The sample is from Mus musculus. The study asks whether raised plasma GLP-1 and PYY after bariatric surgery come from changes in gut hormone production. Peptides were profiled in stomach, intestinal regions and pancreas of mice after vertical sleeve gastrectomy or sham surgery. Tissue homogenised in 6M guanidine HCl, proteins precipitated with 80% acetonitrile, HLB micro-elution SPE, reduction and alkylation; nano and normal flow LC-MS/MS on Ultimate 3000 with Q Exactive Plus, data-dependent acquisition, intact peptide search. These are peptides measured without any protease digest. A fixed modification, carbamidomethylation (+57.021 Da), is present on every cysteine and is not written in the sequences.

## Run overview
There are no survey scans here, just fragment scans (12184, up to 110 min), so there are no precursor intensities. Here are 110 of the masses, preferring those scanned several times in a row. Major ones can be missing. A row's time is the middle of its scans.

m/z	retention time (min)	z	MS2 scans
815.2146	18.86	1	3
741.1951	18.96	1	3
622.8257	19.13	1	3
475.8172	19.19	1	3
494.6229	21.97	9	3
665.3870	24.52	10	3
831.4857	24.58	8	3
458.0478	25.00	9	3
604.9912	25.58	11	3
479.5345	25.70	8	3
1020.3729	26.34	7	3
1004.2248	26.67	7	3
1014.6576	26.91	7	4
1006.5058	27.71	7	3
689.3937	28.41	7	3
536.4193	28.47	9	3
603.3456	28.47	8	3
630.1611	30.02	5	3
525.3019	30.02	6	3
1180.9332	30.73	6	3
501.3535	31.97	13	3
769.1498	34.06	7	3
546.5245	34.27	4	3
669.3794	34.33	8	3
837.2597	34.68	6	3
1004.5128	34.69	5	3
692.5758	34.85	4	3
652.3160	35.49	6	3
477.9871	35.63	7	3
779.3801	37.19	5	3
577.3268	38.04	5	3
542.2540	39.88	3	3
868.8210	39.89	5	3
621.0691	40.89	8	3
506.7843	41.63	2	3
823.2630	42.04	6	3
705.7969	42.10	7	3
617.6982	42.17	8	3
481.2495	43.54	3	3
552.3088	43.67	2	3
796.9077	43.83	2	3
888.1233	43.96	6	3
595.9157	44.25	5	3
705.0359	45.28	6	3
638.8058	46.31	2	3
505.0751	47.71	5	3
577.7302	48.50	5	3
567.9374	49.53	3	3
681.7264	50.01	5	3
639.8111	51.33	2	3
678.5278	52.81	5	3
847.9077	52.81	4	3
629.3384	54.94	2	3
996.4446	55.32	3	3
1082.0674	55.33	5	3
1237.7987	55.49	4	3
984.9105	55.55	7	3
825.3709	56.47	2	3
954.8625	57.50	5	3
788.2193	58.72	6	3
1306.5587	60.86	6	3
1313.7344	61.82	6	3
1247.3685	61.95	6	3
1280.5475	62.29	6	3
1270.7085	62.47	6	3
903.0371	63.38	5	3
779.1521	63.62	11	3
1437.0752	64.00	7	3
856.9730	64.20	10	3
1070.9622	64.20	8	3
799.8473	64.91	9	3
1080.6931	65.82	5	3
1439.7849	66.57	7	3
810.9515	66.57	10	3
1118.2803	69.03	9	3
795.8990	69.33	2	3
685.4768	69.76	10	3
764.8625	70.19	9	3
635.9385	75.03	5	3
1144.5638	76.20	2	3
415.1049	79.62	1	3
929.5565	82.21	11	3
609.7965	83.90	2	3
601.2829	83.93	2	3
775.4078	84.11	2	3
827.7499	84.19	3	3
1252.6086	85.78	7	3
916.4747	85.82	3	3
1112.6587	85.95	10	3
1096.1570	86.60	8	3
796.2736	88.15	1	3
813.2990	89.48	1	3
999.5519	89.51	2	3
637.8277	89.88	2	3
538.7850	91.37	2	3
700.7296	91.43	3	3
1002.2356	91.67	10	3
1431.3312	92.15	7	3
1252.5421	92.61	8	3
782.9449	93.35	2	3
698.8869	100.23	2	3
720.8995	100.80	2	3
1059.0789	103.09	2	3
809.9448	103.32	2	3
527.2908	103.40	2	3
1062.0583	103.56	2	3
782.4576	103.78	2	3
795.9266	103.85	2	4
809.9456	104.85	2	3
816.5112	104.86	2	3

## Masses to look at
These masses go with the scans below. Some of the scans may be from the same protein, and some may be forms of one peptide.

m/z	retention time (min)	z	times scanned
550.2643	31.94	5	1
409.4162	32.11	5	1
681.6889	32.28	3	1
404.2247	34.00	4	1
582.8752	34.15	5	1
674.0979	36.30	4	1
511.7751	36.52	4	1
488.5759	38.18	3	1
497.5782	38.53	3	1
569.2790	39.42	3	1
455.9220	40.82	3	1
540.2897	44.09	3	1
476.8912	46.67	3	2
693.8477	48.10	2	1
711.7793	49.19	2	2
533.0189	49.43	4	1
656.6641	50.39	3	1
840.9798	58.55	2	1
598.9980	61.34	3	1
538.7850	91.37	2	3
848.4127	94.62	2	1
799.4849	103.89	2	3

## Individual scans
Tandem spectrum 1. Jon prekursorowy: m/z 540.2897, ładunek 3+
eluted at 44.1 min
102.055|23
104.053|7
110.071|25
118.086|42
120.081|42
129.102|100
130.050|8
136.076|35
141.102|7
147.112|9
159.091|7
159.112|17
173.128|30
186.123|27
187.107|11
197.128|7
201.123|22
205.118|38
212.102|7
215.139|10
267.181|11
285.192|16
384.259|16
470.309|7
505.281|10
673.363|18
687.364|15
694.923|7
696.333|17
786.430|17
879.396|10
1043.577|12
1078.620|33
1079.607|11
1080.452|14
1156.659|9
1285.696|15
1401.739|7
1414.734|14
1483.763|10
Potential peptides:
1. GKVVSSEVKEIEESV: very high
Protein: Keratin, type I cytoskeletal 20 (Krt20, Q9D312) (or a close relative)
Fragment annotation:
102.06  imm. E
118.09  y1
186.12  b2
187.11  y2-H2O
205.12  y2
267.18  b3-H2O
285.19  b3
384.26  b4
687.36  b7
786.43  b8
1043.58  b10
1156.66  b11
1285.70  b12
1414.73  b13
1483.76  b14-H2O

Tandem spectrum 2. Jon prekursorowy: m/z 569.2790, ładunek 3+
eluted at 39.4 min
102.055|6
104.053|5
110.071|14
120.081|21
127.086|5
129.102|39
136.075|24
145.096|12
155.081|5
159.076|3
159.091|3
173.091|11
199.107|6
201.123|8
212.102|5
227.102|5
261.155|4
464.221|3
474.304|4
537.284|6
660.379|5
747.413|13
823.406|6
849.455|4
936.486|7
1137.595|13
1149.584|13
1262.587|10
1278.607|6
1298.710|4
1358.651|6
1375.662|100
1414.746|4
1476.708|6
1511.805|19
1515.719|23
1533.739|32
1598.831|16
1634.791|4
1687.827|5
Potential peptides:
1. ATGTPENCKSWSVRI: high
Protein: Xanthine dehydrogenase/oxidase (Xdh, Q00519)
Fragment annotation:
102.06  imm. E
145.10  a2
155.08  b2-H2O
159.08  int. TG
159.09  imm. W
173.09  b2
199.11  int. TP
212.10  b3-H2O
227.10  int. PE
474.30  y4
660.38  y5
747.41  y6
1149.58  y9
1278.61  y10
1358.65  y11-NH3
1375.66  y11
1476.71  y12
1515.72  y13-H2O
1533.74  y13
1634.79  y14

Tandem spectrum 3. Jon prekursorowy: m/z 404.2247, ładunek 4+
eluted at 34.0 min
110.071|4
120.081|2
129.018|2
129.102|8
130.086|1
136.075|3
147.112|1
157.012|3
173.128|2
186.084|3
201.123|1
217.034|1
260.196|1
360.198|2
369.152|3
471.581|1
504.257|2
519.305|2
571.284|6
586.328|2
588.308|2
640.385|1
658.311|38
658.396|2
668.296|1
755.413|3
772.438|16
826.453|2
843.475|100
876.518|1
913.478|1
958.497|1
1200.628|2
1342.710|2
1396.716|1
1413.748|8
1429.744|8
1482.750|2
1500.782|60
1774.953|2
Potential peptides:
1. LSGREIDVRIDRNA: very high
Protein: Heterogeneous nuclear ribonucleoprotein M (Hnrnpm, Q9D0E1) (or a close relative)
Fragment annotation:
173.13  a2
201.12  b2
360.20  y3
571.28  y5-NH3
588.31  y5
826.45  y7-NH3
843.48  y7
958.50  y8
1200.63  y10
1396.72  y12-NH3
1413.75  y12
1500.78  y13

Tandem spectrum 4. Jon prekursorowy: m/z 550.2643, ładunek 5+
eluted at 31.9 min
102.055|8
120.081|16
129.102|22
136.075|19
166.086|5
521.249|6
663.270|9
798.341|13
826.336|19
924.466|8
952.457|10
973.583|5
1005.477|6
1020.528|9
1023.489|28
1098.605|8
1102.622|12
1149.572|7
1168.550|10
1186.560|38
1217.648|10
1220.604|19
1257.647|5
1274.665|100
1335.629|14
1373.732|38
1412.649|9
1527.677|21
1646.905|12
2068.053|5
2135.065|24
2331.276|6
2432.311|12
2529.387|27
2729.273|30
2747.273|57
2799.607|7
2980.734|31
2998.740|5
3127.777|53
Potential peptides:
1. EERLTWHAYPEDAENKEKESAKS: high
Protein: Chromobox protein homolog 5 (Cbx5, Q61686)
Fragment annotation:
102.06  a1
136.08  imm. Y
521.25  y5
924.47  a7
952.46  b7
1005.48  b8-H2O
1020.53  y9
1023.49  b8
1149.57  y10
1168.55  b9-H2O
1186.56  b9
1220.60  y11
1335.63  y12
1412.65  b11
1527.68  b12
2747.27  p
Apparently also in the isolation window: M[+15.9949]GQKDSYVGDEAQSKRGILT/4 at m/z 550.52, with b6 663.27, b7 826.34, y10 1102.62, y11 1217.65, y12 1274.67, y13 1373.73

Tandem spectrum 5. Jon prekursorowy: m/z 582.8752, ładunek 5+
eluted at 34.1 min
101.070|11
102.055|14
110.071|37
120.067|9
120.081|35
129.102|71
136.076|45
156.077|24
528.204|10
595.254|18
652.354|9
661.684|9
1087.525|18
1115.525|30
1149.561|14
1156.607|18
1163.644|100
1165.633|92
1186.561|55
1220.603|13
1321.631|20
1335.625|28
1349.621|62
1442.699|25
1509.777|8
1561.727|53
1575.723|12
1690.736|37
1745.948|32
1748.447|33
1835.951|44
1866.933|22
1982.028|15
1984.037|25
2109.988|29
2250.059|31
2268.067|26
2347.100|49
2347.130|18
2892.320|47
Against scan 4, this peptide measures about 163.05 Da heavier. The peaks in common include scan 4's y10, y11 and y12. Moved by the same mass: that scan's b7 to 1115.53 (b8 here), b8 to 1186.56 (b9 here), b9 to 1349.62 (b10 here), b11 to 1575.72 (b12 here), b12 to 1690.74 (b13 here).
Potential peptides:
1. YEERLTWHAYPEDAENKEKESAKS: high
Protein: Chromobox protein homolog 5 (Cbx5, Q61686)
Fragment annotation:
102.06  imm. E
110.07  imm. H
136.08  imm. Y
1087.53  a8
1115.53  b8
1149.56  y10
1186.56  b9
1220.60  y11
1321.63  a10
1335.63  y12
1349.62  b10
1561.73  y14
1575.72  b12
1690.74  b13

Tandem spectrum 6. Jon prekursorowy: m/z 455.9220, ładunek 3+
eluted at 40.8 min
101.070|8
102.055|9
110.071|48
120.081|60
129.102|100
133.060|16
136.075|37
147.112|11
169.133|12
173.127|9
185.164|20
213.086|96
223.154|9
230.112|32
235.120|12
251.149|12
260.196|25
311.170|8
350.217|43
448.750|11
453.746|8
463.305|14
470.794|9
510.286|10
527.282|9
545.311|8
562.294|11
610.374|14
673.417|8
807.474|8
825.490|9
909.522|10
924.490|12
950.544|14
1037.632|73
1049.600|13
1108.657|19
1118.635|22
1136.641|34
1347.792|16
Potential peptides:
1. LVHIFKPDVSPN: very high
Protein: Lysosome membrane protein 2 (Scarb2, O35114)
Fragment annotation:
110.07  imm. H
120.08  imm. F
133.06  y1
185.16  a2
213.09  y2-NH3
223.15  int. HI-CO
230.11  y2
251.15  int. HI
350.22  b3
463.31  b4
610.37  b5
950.54  b8
1049.60  b9
1118.64  b10-H2O
1136.64  b10

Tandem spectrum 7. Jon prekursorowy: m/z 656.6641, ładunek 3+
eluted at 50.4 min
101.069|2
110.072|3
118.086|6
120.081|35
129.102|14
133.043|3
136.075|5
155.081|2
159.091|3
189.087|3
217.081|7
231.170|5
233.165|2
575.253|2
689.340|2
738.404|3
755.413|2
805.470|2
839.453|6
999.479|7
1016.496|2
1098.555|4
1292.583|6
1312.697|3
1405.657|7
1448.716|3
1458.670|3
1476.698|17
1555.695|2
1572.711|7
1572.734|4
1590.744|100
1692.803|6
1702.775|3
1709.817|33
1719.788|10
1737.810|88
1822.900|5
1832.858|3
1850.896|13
Potential peptides:
1. KCNTATCATQRLANFLV: high
Protein: Islet amyloid polypeptide (Iapp, P12968)
Fragment annotation:
101.07  imm. Q
118.09  y1
120.08  imm. F
133.04  imm. C(cam)
231.17  y2
575.25  b5
1292.58  b11
1405.66  b12
1476.70  b13
1572.73  b14-H2O
1590.74  b14
1709.82  a15
1719.79  b15-H2O
1737.81  b15
1822.90  a16
1850.90  b16

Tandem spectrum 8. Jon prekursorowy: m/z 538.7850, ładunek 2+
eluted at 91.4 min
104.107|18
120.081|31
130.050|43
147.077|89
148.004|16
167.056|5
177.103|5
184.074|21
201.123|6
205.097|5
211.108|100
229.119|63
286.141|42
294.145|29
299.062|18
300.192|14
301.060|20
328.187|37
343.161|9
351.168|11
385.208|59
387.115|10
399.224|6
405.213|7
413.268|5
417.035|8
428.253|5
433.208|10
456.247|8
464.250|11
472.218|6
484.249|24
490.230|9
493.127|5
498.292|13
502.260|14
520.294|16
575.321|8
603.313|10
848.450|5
Potential peptides:
1. [+42.0106]-SVVGIDLGFQ: very high
Protein: Heat shock 70 kDa protein 4 (Hspa4, Q61316)
Fragment annotation:
120.08  imm. F
130.05  b1
147.08  y1
177.10  int. GF-CO
201.12  a2
205.10  int. GF
211.11  b2-H2O
229.12  b2
286.14  int. GID
294.15  y2
300.19  a3
328.19  b3
351.17  y3
385.21  b4
399.22  int. GIDL
433.21  int. DLGF
464.25  y4
498.29  b5
848.45  y8

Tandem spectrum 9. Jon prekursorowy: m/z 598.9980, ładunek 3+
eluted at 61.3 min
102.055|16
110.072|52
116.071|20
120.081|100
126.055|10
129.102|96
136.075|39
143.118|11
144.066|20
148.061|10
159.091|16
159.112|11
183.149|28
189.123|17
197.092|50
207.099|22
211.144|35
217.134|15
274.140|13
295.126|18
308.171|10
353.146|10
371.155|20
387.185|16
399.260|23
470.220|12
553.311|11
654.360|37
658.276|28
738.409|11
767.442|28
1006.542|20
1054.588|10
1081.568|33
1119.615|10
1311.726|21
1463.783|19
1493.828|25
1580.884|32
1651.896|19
Potential peptides:
1. [+42.0106]-TASSVLLHTGQKMPLIG: high
Protein: Aldo-keto reductase family 1 member A1 (Akr1a1, Q9JII6)
Fragment annotation:
110.07  imm. H
116.07  a1
144.07  b1
189.12  y2
197.09  b2-H2O
274.14  a3
371.16  b4-H2O
399.26  y4
470.22  b5-H2O
1580.88  y15

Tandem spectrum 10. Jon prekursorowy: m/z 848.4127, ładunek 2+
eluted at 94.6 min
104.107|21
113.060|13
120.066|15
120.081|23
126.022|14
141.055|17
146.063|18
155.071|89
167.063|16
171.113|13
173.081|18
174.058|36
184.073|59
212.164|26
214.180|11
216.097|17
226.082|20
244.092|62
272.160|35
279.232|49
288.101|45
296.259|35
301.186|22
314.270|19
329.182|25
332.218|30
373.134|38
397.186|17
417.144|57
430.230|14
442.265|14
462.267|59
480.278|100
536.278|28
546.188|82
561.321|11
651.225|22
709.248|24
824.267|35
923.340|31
Potential peptides:
1. [+42.0106]-MNEEYDVIVLGTGLT: very high
Protein: Rab GDP dissociation inhibitor beta (Gdi2, Q61598)
Fragment annotation:
120.07  y1
146.06  a1
174.06  b1
216.10  int. GTG
272.16  y3-H2O
288.10  b2
329.18  int. LGTG
373.13  int. NEE
417.14  b3
430.23  y5-H2O
546.19  b4
561.32  y6
709.25  b5
824.27  b6
923.34  b7

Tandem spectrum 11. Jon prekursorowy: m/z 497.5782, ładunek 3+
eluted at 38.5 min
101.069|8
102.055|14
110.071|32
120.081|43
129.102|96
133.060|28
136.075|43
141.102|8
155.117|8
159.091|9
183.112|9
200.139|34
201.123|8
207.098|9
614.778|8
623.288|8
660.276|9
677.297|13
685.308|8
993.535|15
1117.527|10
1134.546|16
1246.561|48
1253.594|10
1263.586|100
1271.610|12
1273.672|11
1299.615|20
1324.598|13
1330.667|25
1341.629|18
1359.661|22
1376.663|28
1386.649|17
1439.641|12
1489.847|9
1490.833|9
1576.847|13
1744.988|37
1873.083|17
Potential peptides:
1. NLERMGLERMGAN: high
Protein: Heterogeneous nuclear ribonucleoprotein M (Hnrnpm, Q9D0E1)
Fragment annotation:
102.06  imm. E
133.06  y1
200.14  a2
623.29  y11-H2O++
660.28  y6-NH3
677.30  y6
1117.53  y10-NH3
1134.55  y10
1246.56  y11-NH3
1263.59  y11
1341.63  b12-NH3
1359.66  y12-NH3
1376.66  y12

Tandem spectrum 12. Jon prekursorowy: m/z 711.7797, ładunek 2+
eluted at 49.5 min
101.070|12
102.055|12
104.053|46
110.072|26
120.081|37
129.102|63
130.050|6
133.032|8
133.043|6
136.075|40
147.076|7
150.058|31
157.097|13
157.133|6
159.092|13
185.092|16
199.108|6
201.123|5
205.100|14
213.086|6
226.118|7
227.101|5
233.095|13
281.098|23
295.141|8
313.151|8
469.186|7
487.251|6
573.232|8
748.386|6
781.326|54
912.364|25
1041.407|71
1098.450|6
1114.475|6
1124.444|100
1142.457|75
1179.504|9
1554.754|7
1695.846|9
Potential peptides:
1. PSQMEHAMETMM: very high
Protein: Protein S100-A10 (S100a10, P08207)
Fragment annotation:
101.07  imm. Q
102.06  imm. E
104.05  imm. M
110.07  imm. H
150.06  y1
157.10  a2
185.09  b2
205.10  int. TM-CO
233.10  int. TM
281.10  y2
295.14  b3-H2O
313.15  b3
469.19  int. MEHA
573.23  b5
781.33  b7
912.36  b8
1041.41  b9
1124.44  b10-H2O
1142.46  b10

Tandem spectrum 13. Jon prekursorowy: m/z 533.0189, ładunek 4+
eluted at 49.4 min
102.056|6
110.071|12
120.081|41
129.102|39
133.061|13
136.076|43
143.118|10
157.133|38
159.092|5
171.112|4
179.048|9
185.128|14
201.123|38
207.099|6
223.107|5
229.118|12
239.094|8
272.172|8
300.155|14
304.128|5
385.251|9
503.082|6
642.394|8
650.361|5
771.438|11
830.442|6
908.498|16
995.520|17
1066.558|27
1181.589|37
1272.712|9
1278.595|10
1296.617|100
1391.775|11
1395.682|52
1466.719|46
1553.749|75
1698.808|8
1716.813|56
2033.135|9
Potential peptides:
1. ALDIYSAVDDASHEKELPR: very high
Protein: Cocaine- and amphetamine-regulated transcript protein (Cartpt, P56388)
Fragment annotation:
102.06  imm. E
110.07  imm. H
136.08  imm. Y
143.12  int. AV-CO
157.13  a2
171.11  int. AV
185.13  b2
201.12  int. LD-CO
229.12  int. LD
272.17  y2
300.16  b3
385.25  y3
642.39  y5
771.44  y6
908.50  y7
995.52  y8
1066.56  y9
1181.59  y10
1278.60  y11-H2O
1296.62  y11
1395.68  y12
1466.72  y13
1553.75  y14
1698.81  y15-H2O
1716.81  y15

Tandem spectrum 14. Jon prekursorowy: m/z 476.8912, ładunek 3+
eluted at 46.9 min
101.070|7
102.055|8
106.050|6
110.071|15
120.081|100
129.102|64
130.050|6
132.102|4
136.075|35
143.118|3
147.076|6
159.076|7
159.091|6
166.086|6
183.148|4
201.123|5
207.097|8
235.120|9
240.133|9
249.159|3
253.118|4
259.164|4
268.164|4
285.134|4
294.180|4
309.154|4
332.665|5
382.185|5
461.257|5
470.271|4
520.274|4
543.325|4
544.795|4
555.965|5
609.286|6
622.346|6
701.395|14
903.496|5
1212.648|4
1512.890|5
Potential peptides:
1. FPHFYQADEKF: moderate
Protein: Lysosome membrane protein 2 (Scarb2, O35114), if the peptide is right
Fragment annotation:
101.07  imm. Q
102.06  imm. E
110.07  imm. H
120.08  imm. F
136.08  imm. Y
166.09  y1
235.12  int. PH
285.13  int. HF
294.18  y2
382.19  b3
609.29  y5

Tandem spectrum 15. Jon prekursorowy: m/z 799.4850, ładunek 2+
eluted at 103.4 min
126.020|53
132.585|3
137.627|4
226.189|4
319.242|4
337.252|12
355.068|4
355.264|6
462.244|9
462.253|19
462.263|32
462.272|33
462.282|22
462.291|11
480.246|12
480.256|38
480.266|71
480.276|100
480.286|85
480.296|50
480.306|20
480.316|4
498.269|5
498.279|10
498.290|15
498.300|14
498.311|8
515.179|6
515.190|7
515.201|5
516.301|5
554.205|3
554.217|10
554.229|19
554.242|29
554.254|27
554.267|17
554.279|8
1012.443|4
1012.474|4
Potential peptides: unassigned

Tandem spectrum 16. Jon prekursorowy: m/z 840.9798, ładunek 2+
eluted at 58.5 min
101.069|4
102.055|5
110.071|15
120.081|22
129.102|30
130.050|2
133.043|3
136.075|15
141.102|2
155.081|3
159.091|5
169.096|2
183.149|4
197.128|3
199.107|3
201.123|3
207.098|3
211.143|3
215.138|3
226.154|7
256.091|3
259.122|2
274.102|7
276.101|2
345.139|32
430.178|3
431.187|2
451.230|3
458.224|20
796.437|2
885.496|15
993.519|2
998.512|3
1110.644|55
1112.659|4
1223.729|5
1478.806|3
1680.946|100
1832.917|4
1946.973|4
Potential peptides:
1. [+42.0106]-SSGALLPKPQMRGLLA: very high
Protein: Cytochrome c oxidase subunit 6C (Cox6c, Q9CPQ1)
Fragment annotation:
102.06  a1
130.05  b1
256.09  b3-H2O
274.10  b3
345.14  b4
458.22  b5
885.50  y8
1110.64  y10
1223.73  y11
1478.81  b14
1680.95  p

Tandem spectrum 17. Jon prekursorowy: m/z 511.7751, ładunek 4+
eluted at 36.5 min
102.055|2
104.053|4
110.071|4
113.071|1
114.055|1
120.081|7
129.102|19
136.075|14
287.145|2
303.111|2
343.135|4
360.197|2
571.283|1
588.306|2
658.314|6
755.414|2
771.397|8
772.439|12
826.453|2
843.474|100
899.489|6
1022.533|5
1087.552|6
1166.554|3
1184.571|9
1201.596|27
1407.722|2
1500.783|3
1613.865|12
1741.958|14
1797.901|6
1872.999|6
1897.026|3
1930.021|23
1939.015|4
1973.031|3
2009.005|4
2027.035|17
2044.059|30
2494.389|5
Compared with scan 3, the neutral mass is about 430.20 Da heavier. The peaks in common include scan 3's y3, y5, y7 and y13.
Potential peptides:
1. NGMKLSGREIDVRIDRNA: high
Protein: Heterogeneous nuclear ribonucleoprotein M (Hnrnpm, Q9D0E1)
Fragment annotation:
102.06  imm. E
104.05  imm. M
303.11  b3
360.20  y3
571.28  y5-NH3
588.31  y5
826.45  y7-NH3
843.47  y7
1022.53  p++
1184.57  b11-NH3
1201.60  b11
1500.78  y13
1613.87  y14
1741.96  y15
1873.00  y16
1930.02  y17
2044.06  p

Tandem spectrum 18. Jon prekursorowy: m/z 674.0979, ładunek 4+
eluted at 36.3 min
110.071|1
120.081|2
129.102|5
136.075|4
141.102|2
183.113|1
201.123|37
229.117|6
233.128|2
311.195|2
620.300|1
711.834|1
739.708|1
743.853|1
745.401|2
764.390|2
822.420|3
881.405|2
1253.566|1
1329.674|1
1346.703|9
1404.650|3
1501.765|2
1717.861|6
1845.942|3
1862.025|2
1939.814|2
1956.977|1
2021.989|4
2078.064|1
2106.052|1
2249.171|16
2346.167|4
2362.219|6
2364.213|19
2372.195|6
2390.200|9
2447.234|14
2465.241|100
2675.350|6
Potential peptides:
1. DITDGNSEHLKREHSLIKPYQGVG: low
Protein: Vesicular integral-membrane protein VIP36 (Lman2, Q9DBH5), if the peptide is right
Fragment annotation:
110.07  imm. H
136.08  imm. Y
201.12  a2
229.12  b2
620.30  y6
822.42  y22+++
1862.03  y16
2249.17  y20
2346.17  y21-H2O
2364.21  y21
2447.23  y22-H2O
2465.24  y22

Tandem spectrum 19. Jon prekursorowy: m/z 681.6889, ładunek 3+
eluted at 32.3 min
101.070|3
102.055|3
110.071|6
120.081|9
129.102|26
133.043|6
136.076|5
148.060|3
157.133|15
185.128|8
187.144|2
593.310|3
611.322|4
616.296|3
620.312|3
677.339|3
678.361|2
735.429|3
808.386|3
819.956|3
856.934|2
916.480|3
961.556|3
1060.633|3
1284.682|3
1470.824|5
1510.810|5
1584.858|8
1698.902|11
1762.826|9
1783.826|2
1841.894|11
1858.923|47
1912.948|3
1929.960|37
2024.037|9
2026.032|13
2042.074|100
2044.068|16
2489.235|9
Potential peptides:
1. IACNDYFVVNMKQKGKK: high
Protein: Protein S100-A10 (S100a10, P08207)
Fragment annotation:
101.07  imm. Q
120.08  imm. F
129.10  y1-H2O
133.04  imm. C(cam)
136.08  imm. Y
157.13  a2
185.13  b2
620.31  y15+++
735.43  y12++
961.56  y8
1060.63  y9
1584.86  y13
1698.90  y14
1841.89  y15-NH3
1858.92  y15
1912.95  y16-NH3
1929.96  y16

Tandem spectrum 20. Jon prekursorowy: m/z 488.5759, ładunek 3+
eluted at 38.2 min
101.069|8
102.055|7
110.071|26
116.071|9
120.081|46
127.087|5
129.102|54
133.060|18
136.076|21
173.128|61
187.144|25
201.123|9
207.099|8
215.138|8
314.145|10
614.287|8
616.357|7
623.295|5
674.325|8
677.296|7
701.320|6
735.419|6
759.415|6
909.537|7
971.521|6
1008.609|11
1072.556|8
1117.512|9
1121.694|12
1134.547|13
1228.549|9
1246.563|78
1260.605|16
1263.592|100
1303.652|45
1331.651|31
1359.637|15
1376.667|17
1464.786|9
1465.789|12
Potential peptides:
1. SLERMGLERMGAN: very high
Protein: Heterogeneous nuclear ribonucleoprotein M (Hnrnpm, Q9D0E1)
Fragment annotation:
102.06  imm. E
133.06  y1
173.13  a2
201.12  b2
623.30  y11-H2O++
674.33  b6
677.30  y6
1072.56  b9
1117.51  y10-NH3
1134.55  y10
1246.56  y11-NH3
1260.61  b11
1263.59  y11
1303.65  a12
1331.65  b12
1359.64  y12-NH3
1376.67  y12

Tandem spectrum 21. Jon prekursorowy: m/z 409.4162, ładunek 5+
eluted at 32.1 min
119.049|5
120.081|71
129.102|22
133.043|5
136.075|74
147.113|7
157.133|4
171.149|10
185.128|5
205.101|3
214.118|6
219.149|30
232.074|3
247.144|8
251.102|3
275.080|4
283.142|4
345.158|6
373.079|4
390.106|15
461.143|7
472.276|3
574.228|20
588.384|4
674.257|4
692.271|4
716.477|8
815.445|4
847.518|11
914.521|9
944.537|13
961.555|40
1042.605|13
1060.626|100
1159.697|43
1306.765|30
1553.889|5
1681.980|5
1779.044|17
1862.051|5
The same neutral mass as scan 19, in a different charge state and at about the same time. Shared peaks include scan 19's b2, y8 and y9.
Potential peptides:
1. IACNDYFVVNMKQKGKK: very high
Protein: Protein S100-A10 (S100a10, P08207)
Fragment annotation:
120.08  imm. F
129.10  y1-H2O
133.04  imm. C(cam)
136.08  imm. Y
147.11  y1
157.13  a2
185.13  b2
214.12  int. VN
219.15  int. FV-CO
232.07  int. AC
247.14  int. FV
275.08  int. CN
345.16  b3
390.11  int. CND
461.14  int. ACND
574.23  b5
588.38  y5
716.48  y6
847.52  y7
944.54  y8-NH3
961.56  y8
1060.63  y9
1159.70  y10
1306.77  y11

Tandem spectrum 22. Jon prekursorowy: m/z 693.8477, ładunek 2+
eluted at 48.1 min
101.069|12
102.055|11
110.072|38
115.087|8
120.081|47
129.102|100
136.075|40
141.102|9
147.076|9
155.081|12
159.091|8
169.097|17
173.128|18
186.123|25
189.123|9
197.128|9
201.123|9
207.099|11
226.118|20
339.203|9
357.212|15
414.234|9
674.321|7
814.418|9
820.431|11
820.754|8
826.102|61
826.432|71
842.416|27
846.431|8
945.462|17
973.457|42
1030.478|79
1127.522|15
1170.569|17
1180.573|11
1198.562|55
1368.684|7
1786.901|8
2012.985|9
Potential peptides:
1. SLERMGPAMGPALG: very high
Protein: Heterogeneous nuclear ribonucleoprotein M (Hnrnpm, Q9D0E1)
Fragment annotation:
102.06  imm. E
173.13  a2
189.12  y2
201.12  b2
226.12  int. GPA
339.20  y4-H2O
357.21  y4
414.23  y5
674.32  b6
814.42  a8
842.42  b8
945.46  a9
973.46  b9
1030.48  b10
1127.52  b11
1170.57  a12
1198.56  b12

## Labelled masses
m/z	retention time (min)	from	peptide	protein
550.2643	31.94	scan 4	EERLTWHAYPEDAENKEKESAKS	Cbx5
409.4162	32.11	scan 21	IACNDYFVVNMKQKGKK	S100a10
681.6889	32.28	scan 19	IACNDYFVVNMKQKGKK	S100a10
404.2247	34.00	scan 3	LSGREIDVRIDRNA	Hnrnpm (or a close relative)
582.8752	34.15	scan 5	YEERLTWHAYPEDAENKEKESAKS	Cbx5
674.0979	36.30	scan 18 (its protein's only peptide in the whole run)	DITDGNSEHLKREHSLIKPYQGVG (uncertain)	Lman2, if the peptide is right (rests on one peptide)
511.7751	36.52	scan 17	NGMKLSGREIDVRIDRNA	Hnrnpm
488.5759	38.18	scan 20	SLERMGLERMGAN	Hnrnpm
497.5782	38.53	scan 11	NLERMGLERMGAN	Hnrnpm
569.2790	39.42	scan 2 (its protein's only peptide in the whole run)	ATGTPENCKSWSVRI	Xdh (rests on one peptide)
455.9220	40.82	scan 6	LVHIFKPDVSPN	Scarb2
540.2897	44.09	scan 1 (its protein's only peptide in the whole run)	GKVVSSEVKEIEESV	Krt20 (or a close relative) (rests on one peptide)
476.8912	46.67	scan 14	FPHFYQADEKF (uncertain)	Scarb2, if the peptide is right
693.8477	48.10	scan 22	SLERMGPAMGPALG	Hnrnpm
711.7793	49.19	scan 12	PSQMEHAMETMM	S100a10
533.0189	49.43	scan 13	ALDIYSAVDDASHEKELPR	Cartpt
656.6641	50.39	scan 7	KCNTATCATQRLANFLV	Iapp
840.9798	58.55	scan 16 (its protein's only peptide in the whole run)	[+42.0106]-SSGALLPKPQMRGLLA	Cox6c (rests on one peptide)
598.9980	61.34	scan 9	[+42.0106]-TASSVLLHTGQKMPLIG	Akr1a1
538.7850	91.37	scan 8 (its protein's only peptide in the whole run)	[+42.0106]-SVVGIDLGFQ	Hspa4 (rests on one peptide)
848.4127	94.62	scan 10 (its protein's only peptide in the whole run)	[+42.0106]-MNEEYDVIVLGTGLT	Gdi2 (rests on one peptide)
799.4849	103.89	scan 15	unassigned	-

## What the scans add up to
- Scans 3, 11, 17, 20 and 22: 5 peptides of Heterogeneous nuclear ribonucleoprotein M (Hnrnpm, Q9D0E1). These scans cover residues 561-600 and 712-729 of its 729 residues. 1 of the peptides could also come from a close relative.
- Scans 4 and 5: 2 peptides of Chromobox protein homolog 5 (Cbx5, Q61686). These scans cover residues 168-191 of its 191 residues.
- Scans 12, 19 and 21: 2 peptides of Protein S100-A10 (S100a10, P08207). These scans cover residues 2-13 and 81-97 of its 97 residues.